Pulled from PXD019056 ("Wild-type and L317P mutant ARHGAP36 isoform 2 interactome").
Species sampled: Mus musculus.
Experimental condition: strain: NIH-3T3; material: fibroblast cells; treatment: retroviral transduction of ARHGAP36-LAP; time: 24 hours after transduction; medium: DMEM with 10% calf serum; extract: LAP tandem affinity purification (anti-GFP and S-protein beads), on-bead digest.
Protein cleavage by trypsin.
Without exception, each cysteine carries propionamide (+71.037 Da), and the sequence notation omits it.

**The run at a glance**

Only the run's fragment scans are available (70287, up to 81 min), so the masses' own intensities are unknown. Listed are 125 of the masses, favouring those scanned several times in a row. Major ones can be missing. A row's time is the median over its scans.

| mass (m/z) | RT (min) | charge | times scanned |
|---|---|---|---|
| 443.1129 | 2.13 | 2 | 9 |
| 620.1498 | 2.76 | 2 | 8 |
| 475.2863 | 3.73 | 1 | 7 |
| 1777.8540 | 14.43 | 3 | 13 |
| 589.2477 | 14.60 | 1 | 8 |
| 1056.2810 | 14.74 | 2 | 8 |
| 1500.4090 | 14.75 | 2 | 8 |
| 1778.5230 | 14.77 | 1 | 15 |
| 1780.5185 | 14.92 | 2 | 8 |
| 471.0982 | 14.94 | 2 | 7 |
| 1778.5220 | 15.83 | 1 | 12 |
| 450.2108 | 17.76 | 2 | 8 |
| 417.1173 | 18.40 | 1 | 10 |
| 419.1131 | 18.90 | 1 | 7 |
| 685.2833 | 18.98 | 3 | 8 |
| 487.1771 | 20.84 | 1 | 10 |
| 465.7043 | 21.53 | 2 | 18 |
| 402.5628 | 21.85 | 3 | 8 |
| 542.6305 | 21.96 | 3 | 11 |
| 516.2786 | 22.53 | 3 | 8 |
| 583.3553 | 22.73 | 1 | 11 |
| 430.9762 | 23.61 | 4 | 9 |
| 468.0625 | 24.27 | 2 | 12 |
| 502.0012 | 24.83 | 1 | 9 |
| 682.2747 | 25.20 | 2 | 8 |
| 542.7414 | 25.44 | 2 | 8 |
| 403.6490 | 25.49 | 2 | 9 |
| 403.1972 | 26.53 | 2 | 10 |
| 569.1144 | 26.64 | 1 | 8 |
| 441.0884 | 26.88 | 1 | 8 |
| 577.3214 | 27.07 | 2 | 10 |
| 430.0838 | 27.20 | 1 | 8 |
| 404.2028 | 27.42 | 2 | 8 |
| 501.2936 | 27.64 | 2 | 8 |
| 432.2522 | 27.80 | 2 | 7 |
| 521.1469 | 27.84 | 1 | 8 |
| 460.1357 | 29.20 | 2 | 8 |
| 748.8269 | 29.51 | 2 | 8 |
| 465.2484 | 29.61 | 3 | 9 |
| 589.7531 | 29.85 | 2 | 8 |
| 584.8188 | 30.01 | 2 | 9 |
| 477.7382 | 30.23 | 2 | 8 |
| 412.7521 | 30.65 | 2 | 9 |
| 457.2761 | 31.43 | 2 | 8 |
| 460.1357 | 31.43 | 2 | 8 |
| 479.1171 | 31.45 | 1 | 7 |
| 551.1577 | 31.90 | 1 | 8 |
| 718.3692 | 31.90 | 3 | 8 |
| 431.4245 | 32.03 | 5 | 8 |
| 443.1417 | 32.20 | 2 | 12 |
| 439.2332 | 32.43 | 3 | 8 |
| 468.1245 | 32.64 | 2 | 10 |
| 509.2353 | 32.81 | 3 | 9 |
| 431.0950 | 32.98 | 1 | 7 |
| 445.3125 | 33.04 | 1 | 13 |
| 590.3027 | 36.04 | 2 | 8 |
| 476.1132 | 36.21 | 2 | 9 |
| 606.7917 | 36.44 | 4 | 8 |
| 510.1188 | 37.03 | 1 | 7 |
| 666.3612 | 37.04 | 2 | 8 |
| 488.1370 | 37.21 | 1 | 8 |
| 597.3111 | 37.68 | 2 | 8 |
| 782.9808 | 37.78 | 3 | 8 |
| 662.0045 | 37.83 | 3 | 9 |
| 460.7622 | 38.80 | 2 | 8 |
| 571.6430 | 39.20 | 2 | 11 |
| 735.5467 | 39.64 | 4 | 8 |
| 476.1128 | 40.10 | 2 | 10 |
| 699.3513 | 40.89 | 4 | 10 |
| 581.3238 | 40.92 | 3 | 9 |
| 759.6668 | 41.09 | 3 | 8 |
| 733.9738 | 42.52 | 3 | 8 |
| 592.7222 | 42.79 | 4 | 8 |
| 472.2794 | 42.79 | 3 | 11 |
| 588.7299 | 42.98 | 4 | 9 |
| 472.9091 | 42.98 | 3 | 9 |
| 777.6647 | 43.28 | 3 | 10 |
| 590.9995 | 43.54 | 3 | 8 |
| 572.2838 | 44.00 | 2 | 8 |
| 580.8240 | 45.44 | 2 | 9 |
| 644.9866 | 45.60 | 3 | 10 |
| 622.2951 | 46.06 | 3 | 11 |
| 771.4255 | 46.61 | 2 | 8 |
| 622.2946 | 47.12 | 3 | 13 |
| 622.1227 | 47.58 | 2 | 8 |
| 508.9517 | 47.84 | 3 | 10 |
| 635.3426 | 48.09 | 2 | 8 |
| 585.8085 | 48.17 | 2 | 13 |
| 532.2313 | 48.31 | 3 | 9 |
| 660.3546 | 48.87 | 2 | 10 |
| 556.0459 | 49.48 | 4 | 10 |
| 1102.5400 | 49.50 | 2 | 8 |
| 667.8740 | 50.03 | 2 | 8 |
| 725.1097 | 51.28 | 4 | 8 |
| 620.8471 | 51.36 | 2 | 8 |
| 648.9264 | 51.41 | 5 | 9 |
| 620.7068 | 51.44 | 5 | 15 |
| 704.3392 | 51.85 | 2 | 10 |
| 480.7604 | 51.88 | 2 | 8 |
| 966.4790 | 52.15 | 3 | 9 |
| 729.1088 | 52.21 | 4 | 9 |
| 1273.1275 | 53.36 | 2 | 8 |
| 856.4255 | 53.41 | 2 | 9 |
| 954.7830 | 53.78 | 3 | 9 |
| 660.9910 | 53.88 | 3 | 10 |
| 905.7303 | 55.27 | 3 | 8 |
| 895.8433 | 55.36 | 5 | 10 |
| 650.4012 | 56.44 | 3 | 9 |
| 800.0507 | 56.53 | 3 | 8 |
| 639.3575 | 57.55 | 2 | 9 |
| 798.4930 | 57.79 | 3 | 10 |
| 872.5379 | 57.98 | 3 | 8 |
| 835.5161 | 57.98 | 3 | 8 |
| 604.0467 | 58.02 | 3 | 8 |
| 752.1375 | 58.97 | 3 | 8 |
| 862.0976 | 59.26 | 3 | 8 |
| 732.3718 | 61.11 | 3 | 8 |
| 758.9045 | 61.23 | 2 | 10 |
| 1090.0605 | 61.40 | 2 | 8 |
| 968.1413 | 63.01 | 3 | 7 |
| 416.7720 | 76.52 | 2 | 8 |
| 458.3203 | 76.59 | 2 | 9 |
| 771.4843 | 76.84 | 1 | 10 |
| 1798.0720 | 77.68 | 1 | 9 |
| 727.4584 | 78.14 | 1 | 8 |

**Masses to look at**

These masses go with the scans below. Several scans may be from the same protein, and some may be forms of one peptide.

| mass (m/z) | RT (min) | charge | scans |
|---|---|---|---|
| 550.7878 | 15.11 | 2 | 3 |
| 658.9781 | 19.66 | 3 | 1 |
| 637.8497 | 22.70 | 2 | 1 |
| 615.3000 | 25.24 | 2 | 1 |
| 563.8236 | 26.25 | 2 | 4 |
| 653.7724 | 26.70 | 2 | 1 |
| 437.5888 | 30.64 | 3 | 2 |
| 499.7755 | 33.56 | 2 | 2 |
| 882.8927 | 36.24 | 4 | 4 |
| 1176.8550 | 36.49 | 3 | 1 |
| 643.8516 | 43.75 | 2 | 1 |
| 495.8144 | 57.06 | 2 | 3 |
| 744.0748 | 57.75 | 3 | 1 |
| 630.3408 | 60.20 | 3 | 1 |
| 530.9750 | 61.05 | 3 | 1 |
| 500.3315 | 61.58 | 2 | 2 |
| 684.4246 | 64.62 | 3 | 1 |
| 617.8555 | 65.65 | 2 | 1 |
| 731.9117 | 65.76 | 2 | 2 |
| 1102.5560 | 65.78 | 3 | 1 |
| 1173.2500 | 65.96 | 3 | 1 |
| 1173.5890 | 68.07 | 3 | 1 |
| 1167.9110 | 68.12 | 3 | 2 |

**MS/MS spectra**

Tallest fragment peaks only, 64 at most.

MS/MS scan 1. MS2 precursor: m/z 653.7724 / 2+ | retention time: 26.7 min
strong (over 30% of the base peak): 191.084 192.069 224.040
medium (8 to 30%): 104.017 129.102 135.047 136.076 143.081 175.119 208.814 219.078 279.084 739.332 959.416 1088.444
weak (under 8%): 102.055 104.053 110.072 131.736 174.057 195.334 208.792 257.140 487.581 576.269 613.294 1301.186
Ions assigned:
m/z 102.055: E immonium
m/z 104.053: M immonium
m/z 136.076: Y immonium
m/z 175.119: y1
m/z 191.084: a2
m/z 219.078: b2
m/z 576.269: y5
m/z 739.332: y6
m/z 959.416: y8
m/z 1088.444: y9
Putative peptide: SMEGYYQESGR [99%]
Protein: RecQ-like DNA helicase BLM (Blm, O88700)

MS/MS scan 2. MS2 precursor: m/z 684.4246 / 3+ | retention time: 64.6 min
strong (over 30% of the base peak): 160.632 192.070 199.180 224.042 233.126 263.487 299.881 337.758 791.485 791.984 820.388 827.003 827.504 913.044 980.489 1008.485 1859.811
Ions assigned:
m/z 199.180: a2
m/z 791.485: y14^2
m/z 791.984: y14^2 13C
m/z 827.003: y15^2
m/z 827.504: y15^2 13C
m/z 913.044: y17^2
Putative peptide: LLTAAPSELRLSLVSLLVR [60%]
Protein: RIKEN cDNA 2410002F23 gene (2410002F23Rik, Q3TE80), if the peptide is right

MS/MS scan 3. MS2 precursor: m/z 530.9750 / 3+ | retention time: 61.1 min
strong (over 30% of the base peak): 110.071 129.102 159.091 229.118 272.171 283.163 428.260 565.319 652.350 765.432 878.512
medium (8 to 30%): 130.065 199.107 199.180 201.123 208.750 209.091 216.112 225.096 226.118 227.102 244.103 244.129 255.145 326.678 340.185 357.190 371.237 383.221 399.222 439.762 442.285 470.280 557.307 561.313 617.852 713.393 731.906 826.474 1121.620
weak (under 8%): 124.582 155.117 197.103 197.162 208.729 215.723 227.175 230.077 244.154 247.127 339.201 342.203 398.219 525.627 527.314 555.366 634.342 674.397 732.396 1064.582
Ions assigned:
m/z 110.071: H immonium
m/z 159.091: W immonium
m/z 197.103: SH-CO internal
m/z 199.180: LL-CO internal
m/z 201.123: LS internal
m/z 225.096: SH internal
m/z 226.118: b2-H2O
m/z 227.102: b2-NH3
m/z 227.175: LL internal
m/z 229.118: DL internal
m/z 244.129: b2
m/z 255.145: y2-NH3
m/z 272.171: y2
m/z 283.163: y5^2
m/z 326.678: y6^2
m/z 339.201: b3-H2O
m/z 340.185: b3-NH3
m/z 342.203: DLL internal
m/z 357.190: LGW internal
m/z 371.237: y3
m/z 383.221: y7^2
m/z 399.222: DLLG internal
m/z 428.260: y4
m/z 439.762: y8^2
m/z 470.280: b8^2
m/z 527.314: b5
m/z 561.313: y10^2
m/z 565.319: y5
m/z 617.852: y11^2
m/z 634.342: y6-H2O
m/z 652.350: y6
m/z 674.397: y12^2
m/z 713.393: b6
m/z 731.906: y13^2
m/z 765.432: y7
m/z 826.474: b7
m/z 878.512: y8
m/z 1064.582: y9
m/z 1121.620: y10
Putative peptide: KDLLGWLLSHGVPR [99%]
Protein: RIKEN cDNA 2410002F23 gene (2410002F23Rik, Q3TE80)

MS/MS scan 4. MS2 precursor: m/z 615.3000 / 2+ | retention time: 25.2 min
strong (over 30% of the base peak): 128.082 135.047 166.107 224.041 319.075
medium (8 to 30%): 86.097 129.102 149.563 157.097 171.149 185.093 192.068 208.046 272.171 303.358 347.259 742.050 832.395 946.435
Ions assigned:
m/z 86.097: L/I immonium
m/z 157.097: a2
m/z 185.093: b2
m/z 272.171: y2
m/z 832.395: y7
m/z 946.435: y8
Putative peptide: SPVNGSLCEPR [90%]
Protein: Nuclear envelope pore membrane protein POM 121 (Pom121, Q8K3Z9)

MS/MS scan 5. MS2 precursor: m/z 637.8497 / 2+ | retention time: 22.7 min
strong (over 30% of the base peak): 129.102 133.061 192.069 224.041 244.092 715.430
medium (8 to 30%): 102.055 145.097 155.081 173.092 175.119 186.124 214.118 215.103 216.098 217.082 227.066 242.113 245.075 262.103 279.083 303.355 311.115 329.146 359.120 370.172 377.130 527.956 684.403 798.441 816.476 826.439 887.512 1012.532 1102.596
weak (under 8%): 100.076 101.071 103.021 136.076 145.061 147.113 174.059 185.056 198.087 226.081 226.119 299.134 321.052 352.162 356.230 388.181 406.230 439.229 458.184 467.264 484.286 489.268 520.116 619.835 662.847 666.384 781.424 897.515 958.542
Ions assigned:
m/z 129.102: y1-H2O
m/z 145.097: a2
m/z 147.113: y1
m/z 155.081: b2-H2O
m/z 173.092: b2
m/z 242.113: b3-H2O
m/z 299.134: b4-H2O
m/z 370.172: b5-H2O
m/z 388.181: b5
m/z 406.230: y4
m/z 715.430: y7
m/z 816.476: y8
m/z 887.512: y9
m/z 958.542: y10
m/z 1102.596: y12
Putative peptide: ATSGAATPVIASTK [99%]
Protein: Zinc finger protein basonuclin-2 (Bnc2, Q8BMQ3)

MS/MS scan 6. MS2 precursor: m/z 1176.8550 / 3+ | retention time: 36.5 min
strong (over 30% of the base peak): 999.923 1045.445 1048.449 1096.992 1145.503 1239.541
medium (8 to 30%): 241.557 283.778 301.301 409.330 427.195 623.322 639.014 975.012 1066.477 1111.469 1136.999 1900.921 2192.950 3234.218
Ions assigned:
m/z 427.195: b8^2
m/z 623.322: y5
m/z 999.923: y17^2
m/z 1045.445: b19^2
m/z 1048.449: y18^2
m/z 1066.477: y9
m/z 1096.992: y19^2
m/z 1111.469: b10
m/z 1136.999: y20-NH3^2
m/z 1145.503: y20^2
m/z 1239.541: b11
m/z 2192.950: y19
Putative peptide: GHPNYGLNEEQPPPPPYSDQACGEEQPVRHD [90%]
Protein: RIKEN cDNA 2410002F23 gene (2410002F23Rik, Q3TE80)

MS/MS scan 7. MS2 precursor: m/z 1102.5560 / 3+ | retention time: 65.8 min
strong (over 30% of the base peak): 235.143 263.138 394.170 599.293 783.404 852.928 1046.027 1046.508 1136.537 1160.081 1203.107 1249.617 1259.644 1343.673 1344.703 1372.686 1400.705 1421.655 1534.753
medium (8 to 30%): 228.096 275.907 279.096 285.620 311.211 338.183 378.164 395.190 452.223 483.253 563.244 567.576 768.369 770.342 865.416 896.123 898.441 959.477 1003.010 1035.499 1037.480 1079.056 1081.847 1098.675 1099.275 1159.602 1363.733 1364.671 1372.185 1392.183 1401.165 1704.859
Ions assigned:
m/z 235.143: a2
m/z 263.138: b2
m/z 279.096: YD internal
m/z 338.183: y2
m/z 378.164: b3
m/z 452.223: y3
m/z 563.244: b5
m/z 599.293: y4
m/z 770.342: b8-H2O
m/z 783.404: y6
m/z 852.928: y15^2
m/z 898.441: y7
m/z 1035.499: y8
m/z 1046.027: y19^2
m/z 1136.537: y9
m/z 1159.602: y21^2
m/z 1203.107: y22^2
m/z 1249.617: y10
m/z 1259.644: y23^2
m/z 1343.673: y25^2
m/z 1364.671: y11
m/z 1372.185: y26^2
m/z 1372.686: y26^2 13C
m/z 1392.183: y27-NH3^2
m/z 1400.705: y27^2
m/z 1421.655: y12
m/z 1534.753: y13
m/z 1704.859: y15
Putative peptide: VYDQGGPALSLNSGELGLLGDLTHDAIFNYR [99%]
Protein: RIKEN cDNA 2410002F23 gene (2410002F23Rik, Q3TE80)

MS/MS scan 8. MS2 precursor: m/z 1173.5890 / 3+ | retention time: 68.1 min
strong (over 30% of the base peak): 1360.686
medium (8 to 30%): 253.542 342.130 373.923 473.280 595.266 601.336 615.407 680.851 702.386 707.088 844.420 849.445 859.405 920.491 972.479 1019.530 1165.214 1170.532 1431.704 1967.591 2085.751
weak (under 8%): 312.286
Ions assigned:
m/z 342.130: PED internal
m/z 473.280: y4
m/z 601.336: y5
m/z 680.851: y12^2
m/z 702.386: y6
m/z 849.445: y7
m/z 859.405: b7
m/z 920.491: y8
m/z 972.479: b8
m/z 1360.686: y12
m/z 1431.704: y13
Putative peptide: ELGMIEWIYLDP[+15.9949]EGPVDLAPEDVAFTQGLQR isolated at M+1 [45%]; ELGMIEWIYLDPEGP[+15.9949]VDLAPEDVAFTQGLQR isolated at M+1 [45%]
Same sequence; the site is what is uncertain.
Protein: RIKEN cDNA 2410002F23 gene (2410002F23Rik, Q3TE80)

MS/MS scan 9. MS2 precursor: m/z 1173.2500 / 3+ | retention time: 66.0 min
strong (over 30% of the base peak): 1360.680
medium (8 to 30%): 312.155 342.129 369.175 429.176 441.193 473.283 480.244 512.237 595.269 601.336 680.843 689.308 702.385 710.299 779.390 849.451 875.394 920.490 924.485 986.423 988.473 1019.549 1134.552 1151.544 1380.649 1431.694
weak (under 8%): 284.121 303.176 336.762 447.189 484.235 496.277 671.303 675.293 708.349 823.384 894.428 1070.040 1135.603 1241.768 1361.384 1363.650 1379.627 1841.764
Ions assigned:
m/z 284.121: PEG internal
m/z 303.176: y2
m/z 312.155: PVD internal
m/z 342.129: DPE internal
m/z 369.175: GPVD internal
m/z 429.176: b4-H2O
m/z 441.193: PEDV internal
m/z 447.189: b4
m/z 473.283: y4
m/z 480.244: PEGPV internal
m/z 496.277: b5-CH4SO
m/z 595.269: PEGPVD internal
m/z 601.336: y5
m/z 671.303: b6-H2O
m/z 680.843: y12^2
m/z 689.308: b6
m/z 702.385: y6
m/z 849.451: y7
m/z 875.394: b7
m/z 920.490: y8
m/z 988.473: b8
m/z 1019.549: y9
m/z 1070.040: y20^2
m/z 1151.544: b9
m/z 1360.680: y12
m/z 1379.627: b11
m/z 1431.694: y13
Putative peptide: ELGM[+15.9949]IEWIYLDPEGPVDLAPEDVAFTQGLQR [90%]
Protein: RIKEN cDNA 2410002F23 gene (2410002F23Rik, Q3TE80)

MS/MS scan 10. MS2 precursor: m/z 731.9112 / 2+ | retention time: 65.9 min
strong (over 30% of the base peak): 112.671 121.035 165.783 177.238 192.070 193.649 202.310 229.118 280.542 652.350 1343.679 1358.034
Ions assigned:
m/z 229.118: b2
m/z 652.350: y6
Putative peptide: DLLGWLLSHGVPR [60%]
Protein: RIKEN cDNA 2410002F23 gene (2410002F23Rik, Q3TE80), if the peptide is right

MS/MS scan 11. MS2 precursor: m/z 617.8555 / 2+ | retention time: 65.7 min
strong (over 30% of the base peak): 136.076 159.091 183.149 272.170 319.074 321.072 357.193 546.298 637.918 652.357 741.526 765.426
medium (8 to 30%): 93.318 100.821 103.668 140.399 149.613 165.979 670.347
Compared with scan 3, the neutral mass is about 356.21 Da lighter. Recurring here: scan 3's y2, y6 and y7. Moved by the same mass: scan 3's b6 to 357.193 (b3 here).
Ions assigned:
m/z 159.091: W immonium
m/z 272.170: y2
m/z 357.193: b3
m/z 652.357: y6
m/z 765.426: y7
Putative peptide: LGWLLSHGVPR [75%]
Protein: RIKEN cDNA 2410002F23 gene (2410002F23Rik, Q3TE80), if the peptide is right

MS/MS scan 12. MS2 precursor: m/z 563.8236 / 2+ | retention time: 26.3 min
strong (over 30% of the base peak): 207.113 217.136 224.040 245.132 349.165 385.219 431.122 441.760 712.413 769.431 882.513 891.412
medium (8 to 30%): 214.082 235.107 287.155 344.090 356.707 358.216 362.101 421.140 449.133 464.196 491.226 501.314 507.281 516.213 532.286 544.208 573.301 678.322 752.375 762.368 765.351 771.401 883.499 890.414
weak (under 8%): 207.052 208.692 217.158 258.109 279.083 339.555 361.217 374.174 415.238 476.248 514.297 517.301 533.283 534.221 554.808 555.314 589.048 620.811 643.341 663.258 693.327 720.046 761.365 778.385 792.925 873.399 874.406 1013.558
Ions assigned:
m/z 217.136: a2
m/z 245.132: b2
m/z 356.707: y6^2
m/z 358.216: b3
m/z 385.219: y7^2
m/z 415.238: b4
m/z 441.760: y8^2
m/z 501.314: y4
m/z 507.281: y9^2
m/z 555.314: prec-NH3^2
m/z 712.413: y6
m/z 769.431: y7
m/z 882.513: y8
m/z 1013.558: y9
Putative peptide: LMLGPNPTRK [99%]
Protein: RIKEN cDNA 2410002F23 gene (2410002F23Rik, Q3TE80)

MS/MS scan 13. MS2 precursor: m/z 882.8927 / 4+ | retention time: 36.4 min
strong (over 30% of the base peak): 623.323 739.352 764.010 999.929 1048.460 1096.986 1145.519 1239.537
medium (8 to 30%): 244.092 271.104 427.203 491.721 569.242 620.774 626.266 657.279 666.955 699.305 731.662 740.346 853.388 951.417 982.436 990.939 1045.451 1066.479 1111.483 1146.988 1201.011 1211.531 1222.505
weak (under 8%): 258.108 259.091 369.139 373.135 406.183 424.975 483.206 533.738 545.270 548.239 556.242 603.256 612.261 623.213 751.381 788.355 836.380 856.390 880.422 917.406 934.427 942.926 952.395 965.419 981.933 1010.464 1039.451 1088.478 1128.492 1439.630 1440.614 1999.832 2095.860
Same neutral mass as scan 6, at another charge and at about the same time. Shared peaks include scan 6's b11, b19^2, y5, y9, y17^2, y18^2, y19^2 and y20^2.
Ions assigned:
m/z 244.092: NE internal
m/z 258.108: EQ internal
m/z 259.091: EE internal
m/z 271.104: y2
m/z 373.135: NEE internal
m/z 406.183: b4
m/z 427.203: y3
m/z 483.206: b9-NH3^2
m/z 491.721: b9^2
m/z 545.270: PNYGL internal
m/z 556.242: b10^2
m/z 569.242: b5
m/z 612.261: y10-NH3^2
m/z 620.774: y10^2
m/z 623.323: y5
m/z 626.266: b6
m/z 666.955: y17^3
m/z 699.305: y18^3
m/z 731.662: y19^3
m/z 739.352: b7
m/z 751.381: y6
m/z 764.010: y20^3
m/z 836.380: b8-NH3
m/z 853.388: b8
m/z 880.422: y7
m/z 951.417: y16^2
m/z 965.419: b9-NH3
m/z 982.436: b9
m/z 990.939: y17-H2O^2
m/z 999.929: y17^2
m/z 1039.451: y18-H2O^2
m/z 1045.451: b19^2
m/z 1048.460: y18^2
m/z 1066.479: y9
m/z 1088.478: y19-NH3^2
m/z 1096.986: y19^2
m/z 1111.483: b10
m/z 1145.519: y20^2
m/z 1201.011: y21-NH3^2
m/z 1222.505: b11-NH3
m/z 1239.537: b11
m/z 1439.630: y12
Putative peptide: GHPNYGLNEEQPPPPPYSDQACGEEQPVRHD [99%]
Protein: RIKEN cDNA 2410002F23 gene (2410002F23Rik, Q3TE80)

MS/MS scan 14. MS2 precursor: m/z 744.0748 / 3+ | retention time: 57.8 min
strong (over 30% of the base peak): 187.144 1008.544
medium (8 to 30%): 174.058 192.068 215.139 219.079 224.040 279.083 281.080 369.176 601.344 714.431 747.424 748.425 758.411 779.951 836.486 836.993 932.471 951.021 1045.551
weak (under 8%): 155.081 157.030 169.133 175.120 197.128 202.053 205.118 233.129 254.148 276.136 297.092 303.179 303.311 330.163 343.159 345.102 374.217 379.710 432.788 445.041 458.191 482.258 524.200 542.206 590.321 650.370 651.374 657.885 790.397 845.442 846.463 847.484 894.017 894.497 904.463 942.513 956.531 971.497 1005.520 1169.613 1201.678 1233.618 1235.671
Ions assigned: no assignments
Putative peptide: no confident match

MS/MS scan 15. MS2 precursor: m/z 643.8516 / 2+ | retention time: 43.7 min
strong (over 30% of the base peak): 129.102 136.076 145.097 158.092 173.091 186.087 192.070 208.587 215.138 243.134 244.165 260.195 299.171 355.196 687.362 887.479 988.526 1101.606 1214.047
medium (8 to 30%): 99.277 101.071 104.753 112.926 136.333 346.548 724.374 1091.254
Ions assigned:
m/z 129.102: y1-H2O
m/z 158.092: a2
m/z 186.087: b2
m/z 215.138: LT internal
m/z 244.165: y2
m/z 299.171: b3
m/z 355.196: y3-H2O
m/z 687.362: y6
m/z 887.479: y8
m/z 988.526: y9
m/z 1101.606: y10
Putative peptide: NALTSITNVEPK [90%]
Protein: Zinc finger protein basonuclin-2 (Bnc2, Q8BMQ3)

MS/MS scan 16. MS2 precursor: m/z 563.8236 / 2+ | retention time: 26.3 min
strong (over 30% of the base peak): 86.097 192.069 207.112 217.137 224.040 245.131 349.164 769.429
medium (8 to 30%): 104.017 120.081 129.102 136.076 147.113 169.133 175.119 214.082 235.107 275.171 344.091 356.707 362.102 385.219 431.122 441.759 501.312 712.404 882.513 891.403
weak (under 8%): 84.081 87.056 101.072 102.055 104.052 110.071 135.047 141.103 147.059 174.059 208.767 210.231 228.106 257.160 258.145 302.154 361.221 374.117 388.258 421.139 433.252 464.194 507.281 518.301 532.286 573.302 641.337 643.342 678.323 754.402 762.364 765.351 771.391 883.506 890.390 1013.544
The same precursor as scan 12 and at about the same time. The peaks in common include that scan's y6, y6^2, y7, y7^2, y8, y8^2, y9 and y9^2.
Ions assigned:
m/z 84.081: K-NH3 immonium
m/z 86.097: L/I immonium
m/z 87.056: N immonium
m/z 104.052: M immonium
m/z 129.102: y1-H2O
m/z 147.113: y1
m/z 217.137: a2
m/z 245.131: b2
m/z 302.154: MLG internal
m/z 356.707: y6^2
m/z 385.219: y7^2
m/z 433.252: y8-NH3^2
m/z 441.759: y8^2
m/z 501.312: y4
m/z 507.281: y9^2
m/z 712.404: y6
m/z 769.429: y7
m/z 882.513: y8
m/z 1013.544: y9
Putative peptide: LMLGPNPTRK [99%]
Protein: RIKEN cDNA 2410002F23 gene (2410002F23Rik, Q3TE80)

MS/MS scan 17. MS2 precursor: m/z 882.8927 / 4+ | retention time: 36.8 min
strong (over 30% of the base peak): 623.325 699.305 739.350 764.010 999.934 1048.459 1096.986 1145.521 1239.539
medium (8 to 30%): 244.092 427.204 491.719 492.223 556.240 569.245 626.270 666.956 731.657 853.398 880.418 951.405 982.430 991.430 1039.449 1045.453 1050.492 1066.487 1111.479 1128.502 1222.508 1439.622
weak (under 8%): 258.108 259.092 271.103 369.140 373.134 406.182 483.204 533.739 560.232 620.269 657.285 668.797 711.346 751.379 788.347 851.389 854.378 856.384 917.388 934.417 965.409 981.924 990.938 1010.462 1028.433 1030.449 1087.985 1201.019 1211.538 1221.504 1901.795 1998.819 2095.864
Same precursor as scan 13 and at about the same time. The peaks in common include that scan's y17^2, y17^3, y18^2, y18^3, y19^2, y19^3, y20^2 and y20^3.
Ions assigned:
m/z 244.092: NE internal
m/z 258.108: EQ internal
m/z 259.092: EE internal
m/z 271.103: y2
m/z 373.134: NEE internal
m/z 406.182: b4
m/z 427.204: y3
m/z 483.204: b9-NH3^2
m/z 491.719: b9^2
m/z 492.223: b9^2 13C
m/z 533.739: y9^2
m/z 556.240: b10^2
m/z 560.232: PPYSD internal
m/z 569.245: b5
m/z 620.269: b11^2
m/z 623.325: y5
m/z 626.270: b6
m/z 657.285: PPPYSD internal
m/z 666.956: y17^3
m/z 668.797: b12^2
m/z 699.305: y18^3
m/z 731.657: y19^3
m/z 739.350: b7
m/z 751.379: y6
m/z 764.010: y20^3
m/z 853.398: b8
m/z 854.378: b16-NH3^2
m/z 880.418: y7
m/z 951.405: y16^2
m/z 965.409: b9-NH3
m/z 982.430: b9
m/z 990.938: y17-H2O^2
m/z 991.430: y17-NH3^2
m/z 999.934: y17^2
m/z 1039.449: y18-H2O^2
m/z 1045.453: b19^2
m/z 1048.459: y18^2
m/z 1066.487: y9
m/z 1087.985: y19-H2O^2
m/z 1096.986: y19^2
m/z 1111.479: b10
m/z 1145.521: y20^2
m/z 1201.019: y21-NH3^2
m/z 1211.538: a11
m/z 1222.508: b11-NH3
m/z 1239.539: b11
m/z 1439.622: y12
m/z 1901.795: y16
Putative peptide: GHPNYGLNEEQPPPPPYSDQACGEEQPVRHD [99%]
Protein: RIKEN cDNA 2410002F23 gene (2410002F23Rik, Q3TE80)

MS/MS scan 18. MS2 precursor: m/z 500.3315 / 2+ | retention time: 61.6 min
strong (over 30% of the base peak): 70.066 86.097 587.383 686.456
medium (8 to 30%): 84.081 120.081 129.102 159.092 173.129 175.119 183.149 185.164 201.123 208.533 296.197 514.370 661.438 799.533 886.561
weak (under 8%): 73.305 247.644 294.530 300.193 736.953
Ions assigned:
m/z 86.097: L/I immonium
m/z 173.129: a2
m/z 175.119: y1
m/z 201.123: b2
m/z 296.197: b3-H2O
m/z 300.193: SLV internal
m/z 587.383: y5
m/z 686.456: y6
m/z 799.533: y7
m/z 886.561: y8
Putative peptide: LSLVSLLVR [99%]
Protein: RIKEN cDNA 2410002F23 gene (2410002F23Rik, Q3TE80)

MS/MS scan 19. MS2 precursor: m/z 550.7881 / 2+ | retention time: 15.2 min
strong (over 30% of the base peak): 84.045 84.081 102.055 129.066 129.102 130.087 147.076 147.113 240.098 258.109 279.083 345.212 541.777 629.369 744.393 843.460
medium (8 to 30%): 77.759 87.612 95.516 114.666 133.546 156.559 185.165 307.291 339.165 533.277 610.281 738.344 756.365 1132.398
Ions assigned:
m/z 84.045: E-H2O immonium
m/z 84.081: K-NH3 immonium
m/z 102.055: a1
m/z 129.102: y1-H2O
m/z 130.087: y1-NH3
m/z 147.113: y1
m/z 240.098: b2-H2O
m/z 258.109: b2
m/z 339.165: b3-H2O
m/z 345.212: y3
m/z 541.777: prec-H2O^2
m/z 629.369: y5
m/z 738.344: b6-H2O
m/z 744.393: y6
m/z 756.365: b6
m/z 843.460: y7
Putative peptide: EQVDRQPTK [99%]
Protein: RIKEN cDNA 2410002F23 gene (2410002F23Rik, Q3TE80)

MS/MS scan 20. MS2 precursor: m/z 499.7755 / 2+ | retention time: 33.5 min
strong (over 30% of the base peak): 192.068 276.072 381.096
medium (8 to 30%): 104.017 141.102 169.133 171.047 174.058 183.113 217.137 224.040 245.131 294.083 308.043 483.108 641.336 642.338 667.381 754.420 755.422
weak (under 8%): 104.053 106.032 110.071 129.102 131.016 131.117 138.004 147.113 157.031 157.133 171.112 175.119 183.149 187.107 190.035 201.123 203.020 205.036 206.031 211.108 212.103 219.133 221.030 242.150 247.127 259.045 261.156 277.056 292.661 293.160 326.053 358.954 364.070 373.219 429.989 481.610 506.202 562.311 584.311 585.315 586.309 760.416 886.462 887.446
Compared with scan 12, the neutral mass is about 128.10 Da lighter. The peaks in common include that scan's b2. Shifted by that mass, divided by the ion's charge: that scan's y4 to 373.219 (y3 here), y6 to 584.311 (y5 here), y6^2 to 292.661 (y5^2 here), y7 to 641.336 (y6 here), y8 to 754.420 (y7 here).
Ions assigned:
m/z 104.053: M immonium
m/z 175.119: y1
m/z 217.137: a2
m/z 245.131: b2
m/z 292.661: y5^2
m/z 373.219: y3
m/z 584.311: y5
m/z 641.336: y6
m/z 754.420: y7
Putative peptide: LMLGPNPTR [90%]
Protein: RIKEN cDNA 2410002F23 gene (2410002F23Rik, Q3TE80)

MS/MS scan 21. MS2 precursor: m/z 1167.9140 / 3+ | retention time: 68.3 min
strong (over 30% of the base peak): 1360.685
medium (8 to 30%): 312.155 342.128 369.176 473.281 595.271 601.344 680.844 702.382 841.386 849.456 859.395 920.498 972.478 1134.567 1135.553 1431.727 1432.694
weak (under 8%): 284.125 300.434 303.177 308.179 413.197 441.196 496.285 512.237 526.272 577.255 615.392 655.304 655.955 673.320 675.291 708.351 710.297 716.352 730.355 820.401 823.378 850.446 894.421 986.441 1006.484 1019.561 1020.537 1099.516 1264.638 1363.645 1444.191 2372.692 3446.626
Relative to scan 9, the neutral mass is about 16.01 Da lighter. The peaks in common include that scan's y4, y5, y6, y7, y8, y9, y12 and y12^2. Shifted by that mass: that scan's b7 to 859.395, b8 to 972.478, b9 to 1135.553, b11 to 1363.645.
Ions assigned:
m/z 284.125: PEG internal
m/z 303.177: y2
m/z 312.155: PVD internal
m/z 342.128: DPE internal
m/z 369.176: GPVD internal
m/z 441.196: PEDV internal
m/z 473.281: y4
m/z 512.237: PEDVA internal
m/z 526.272: b5-H2O
m/z 595.271: PEGPVD internal
m/z 601.344: y5
m/z 655.304: b6-H2O
m/z 673.320: b6
m/z 680.844: y12^2
m/z 702.382: y6
m/z 716.352: y13^2
m/z 841.386: b7-H2O
m/z 849.456: y7
m/z 859.395: b7
m/z 920.498: y8
m/z 972.478: b8
m/z 1019.561: y9
m/z 1135.553: b9
m/z 1360.685: y12
m/z 1363.645: b11
m/z 1431.727: y13
Putative peptide: ELGMIEWIYLDPEGPVDLAPEDVAFTQGLQR [90%]
Protein: RIKEN cDNA 2410002F23 gene (2410002F23Rik, Q3TE80)

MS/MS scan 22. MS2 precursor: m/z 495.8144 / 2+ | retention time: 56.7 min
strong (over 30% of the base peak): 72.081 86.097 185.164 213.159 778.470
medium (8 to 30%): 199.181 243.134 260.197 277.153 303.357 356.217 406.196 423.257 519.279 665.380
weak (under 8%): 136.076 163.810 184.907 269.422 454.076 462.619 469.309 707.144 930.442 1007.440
Ions assigned:
m/z 72.081: V immonium
m/z 86.097: L/I immonium
m/z 136.076: Y immonium
m/z 185.164: a2
m/z 213.159: b2
m/z 243.134: LE internal
m/z 260.197: y2
m/z 277.153: LY internal
m/z 356.217: LLE internal
m/z 406.196: ELY internal
m/z 423.257: y3
m/z 519.279: LELY internal
m/z 665.380: y5
m/z 778.470: y6
Putative peptide: VLLELYIK [95%]
Protein: RIKEN cDNA 2410002F23 gene (2410002F23Rik, Q3TE80)

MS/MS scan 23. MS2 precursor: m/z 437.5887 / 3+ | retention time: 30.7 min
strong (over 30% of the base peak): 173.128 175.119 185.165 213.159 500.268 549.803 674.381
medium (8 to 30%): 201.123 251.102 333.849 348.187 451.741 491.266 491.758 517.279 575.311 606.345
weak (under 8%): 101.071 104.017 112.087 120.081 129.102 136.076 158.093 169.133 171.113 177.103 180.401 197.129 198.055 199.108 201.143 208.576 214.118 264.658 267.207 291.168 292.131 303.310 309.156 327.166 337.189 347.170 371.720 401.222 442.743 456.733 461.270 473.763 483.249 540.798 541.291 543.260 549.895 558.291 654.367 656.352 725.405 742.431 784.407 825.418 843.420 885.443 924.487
Ions assigned:
m/z 101.071: Q immonium
m/z 112.087: R-NH3 immonium
m/z 158.093: y1-NH3
m/z 169.133: VP-CO internal
m/z 171.113: IG internal
m/z 175.119: y1
m/z 185.165: a2
m/z 197.129: VP internal
m/z 199.108: PT internal
m/z 213.159: b2
m/z 309.156: PTQ-H2O internal
m/z 327.166: PTQ internal
m/z 333.849: y9^3
m/z 337.189: y6^2
m/z 347.170: y3
m/z 401.222: y7^2
m/z 451.741: y8^2
m/z 491.266: y9-H2O^2
m/z 491.758: y9-NH3^2
m/z 500.268: y9^2
m/z 540.798: y10-H2O^2
m/z 541.291: y10-NH3^2
m/z 543.260: y5-NH3
m/z 549.803: y10^2
m/z 606.345: y11^2
m/z 656.352: y6-NH3
m/z 784.407: y7-NH3
m/z 885.443: y8-NH3
Putative peptide: VLVPTQIGRGDR [99%]
Protein: RIKEN cDNA 2410002F23 gene (2410002F23Rik, Q3TE80)

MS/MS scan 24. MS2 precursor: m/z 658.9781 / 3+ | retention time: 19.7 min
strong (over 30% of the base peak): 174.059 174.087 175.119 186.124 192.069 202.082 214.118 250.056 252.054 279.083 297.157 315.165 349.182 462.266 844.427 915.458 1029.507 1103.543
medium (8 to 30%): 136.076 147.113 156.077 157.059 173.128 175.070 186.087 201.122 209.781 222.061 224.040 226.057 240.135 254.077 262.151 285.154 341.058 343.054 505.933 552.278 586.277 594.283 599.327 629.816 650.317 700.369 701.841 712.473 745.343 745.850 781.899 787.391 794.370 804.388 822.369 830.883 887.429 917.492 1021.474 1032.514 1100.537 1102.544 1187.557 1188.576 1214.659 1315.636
Ions assigned:
m/z 157.059: SS-H2O internal
m/z 173.128: SL-CO internal
m/z 174.087: a2
m/z 175.070: SS internal
m/z 175.119: y1
m/z 186.087: AN internal
m/z 201.122: SL internal
m/z 202.082: b2
m/z 262.151: y2
m/z 285.154: LGN internal
m/z 297.157: b3-H2O
m/z 315.165: b3
m/z 349.182: y3
m/z 462.266: y4
m/z 594.283: y12^2
m/z 599.327: y5
m/z 629.816: y13^2
m/z 700.369: y6
m/z 701.841: y15^2
m/z 745.343: y16^2
m/z 745.850: y16^2 13C
m/z 787.391: y7
m/z 822.369: y18-NH3^2
m/z 830.883: y18^2
m/z 844.427: y8
m/z 887.429: y19^2
m/z 915.458: y9
m/z 1029.507: y10
m/z 1100.537: y11
m/z 1187.557: y12
m/z 1315.636: y14
Putative peptide: NSLGNSSGASANAGSTHISSR [99%]
Protein: Homeobox protein Hox-A5 (Hoxa5, P09021)

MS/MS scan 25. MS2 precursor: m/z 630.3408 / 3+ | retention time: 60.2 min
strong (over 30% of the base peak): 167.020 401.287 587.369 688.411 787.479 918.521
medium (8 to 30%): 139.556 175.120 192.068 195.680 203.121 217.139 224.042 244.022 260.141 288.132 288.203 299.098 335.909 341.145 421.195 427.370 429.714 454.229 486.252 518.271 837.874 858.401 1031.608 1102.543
Ions assigned:
m/z 175.120: y1
m/z 260.141: TW-CO internal
m/z 288.132: TW internal
m/z 288.203: y2
m/z 341.145: PNE internal
m/z 401.287: y3
m/z 421.195: b7-NH3^2
m/z 429.714: b7^2
m/z 454.229: PNEL internal
m/z 486.252: b8^2
m/z 518.271: b4
m/z 587.369: y4
m/z 688.411: y5
m/z 787.479: y6
m/z 858.401: b7
m/z 918.521: y7
m/z 1031.608: y8
m/z 1102.543: b9
Putative peptide: FKQNPNELMVTWILR [99%]
Protein: RIKEN cDNA 2410002F23 gene (2410002F23Rik, Q3TE80)

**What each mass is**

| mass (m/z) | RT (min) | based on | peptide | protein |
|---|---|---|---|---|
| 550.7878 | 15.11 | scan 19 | EQVDRQPTK | RIKEN cDNA 2410002F23 gene (Q3TE80) |
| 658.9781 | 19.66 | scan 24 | NSLGNSSGASANAGSTHISSR | Hoxa5 |
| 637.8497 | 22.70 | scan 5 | ATSGAATPVIASTK | Bnc2 |
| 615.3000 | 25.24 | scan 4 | SPVNGSLCEPR | Pom121 |
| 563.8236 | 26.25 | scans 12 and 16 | LMLGPNPTRK | RIKEN cDNA 2410002F23 gene (Q3TE80) |
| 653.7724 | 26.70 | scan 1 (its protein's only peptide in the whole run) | SMEGYYQESGR | Blm (rests on one peptide) |
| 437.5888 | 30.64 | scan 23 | VLVPTQIGRGDR | RIKEN cDNA 2410002F23 gene (Q3TE80) |
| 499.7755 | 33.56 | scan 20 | LMLGPNPTR | RIKEN cDNA 2410002F23 gene (Q3TE80) |
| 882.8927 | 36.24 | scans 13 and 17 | GHPNYGLNEEQPPPPPYSDQACGEEQPVRHD | RIKEN cDNA 2410002F23 gene (Q3TE80) |
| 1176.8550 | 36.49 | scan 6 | GHPNYGLNEEQPPPPPYSDQACGEEQPVRHD | RIKEN cDNA 2410002F23 gene (Q3TE80) |
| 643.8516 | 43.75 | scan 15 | NALTSITNVEPK | Bnc2 |
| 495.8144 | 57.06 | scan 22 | VLLELYIK | RIKEN cDNA 2410002F23 gene (Q3TE80) |
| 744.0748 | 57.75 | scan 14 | unknown | - |
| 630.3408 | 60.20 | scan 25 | FKQNPNELMVTWILR | RIKEN cDNA 2410002F23 gene (Q3TE80) |
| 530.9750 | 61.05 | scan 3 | KDLLGWLLSHGVPR | RIKEN cDNA 2410002F23 gene (Q3TE80) |
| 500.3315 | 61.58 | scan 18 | LSLVSLLVR | RIKEN cDNA 2410002F23 gene (Q3TE80) |
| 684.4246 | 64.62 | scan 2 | LLTAAPSELRLSLVSLLVR (uncertain) | RIKEN cDNA 2410002F23 gene (Q3TE80), if the peptide is right |
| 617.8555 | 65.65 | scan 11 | LGWLLSHGVPR (uncertain) | RIKEN cDNA 2410002F23 gene (Q3TE80), if the peptide is right |
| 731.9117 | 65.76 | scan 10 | DLLGWLLSHGVPR (uncertain) | RIKEN cDNA 2410002F23 gene (Q3TE80), if the peptide is right |
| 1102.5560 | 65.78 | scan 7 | VYDQGGPALSLNSGELGLLGDLTHDAIFNYR | RIKEN cDNA 2410002F23 gene (Q3TE80) |
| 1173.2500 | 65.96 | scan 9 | ELGM[+15.9949]IEWIYLDPEGPVDLAPEDVAFTQGLQR | RIKEN cDNA 2410002F23 gene (Q3TE80) |
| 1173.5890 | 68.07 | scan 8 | ELGMIEWIYLDP[+15.9949]EGPVDLAPEDVAFTQGLQR isolated at M+1 (site uncertain) | RIKEN cDNA 2410002F23 gene (Q3TE80) |
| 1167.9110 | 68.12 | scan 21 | ELGMIEWIYLDPEGPVDLAPEDVAFTQGLQR | RIKEN cDNA 2410002F23 gene (Q3TE80) |

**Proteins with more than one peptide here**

- Scans 3, 6, 7, 8, 9, 12, 13, 16, 17, 18, 19, 20, 21, 22, 23 and 25: 11 peptides of RIKEN cDNA 2410002F23 gene (2410002F23Rik, Q3TE80). These scans cover residues 5-16, 30-75, 127-157, 169-177, 208-247 and 254-284 of its 284 residues. Scans 2, 10 and 11 may belong here too.
- Scans 5 and 15: 2 peptides of Zinc finger protein basonuclin-2 (Bnc2, Q8BMQ3). These scans cover residues 413-424 and 541-554 of its 1127 residues.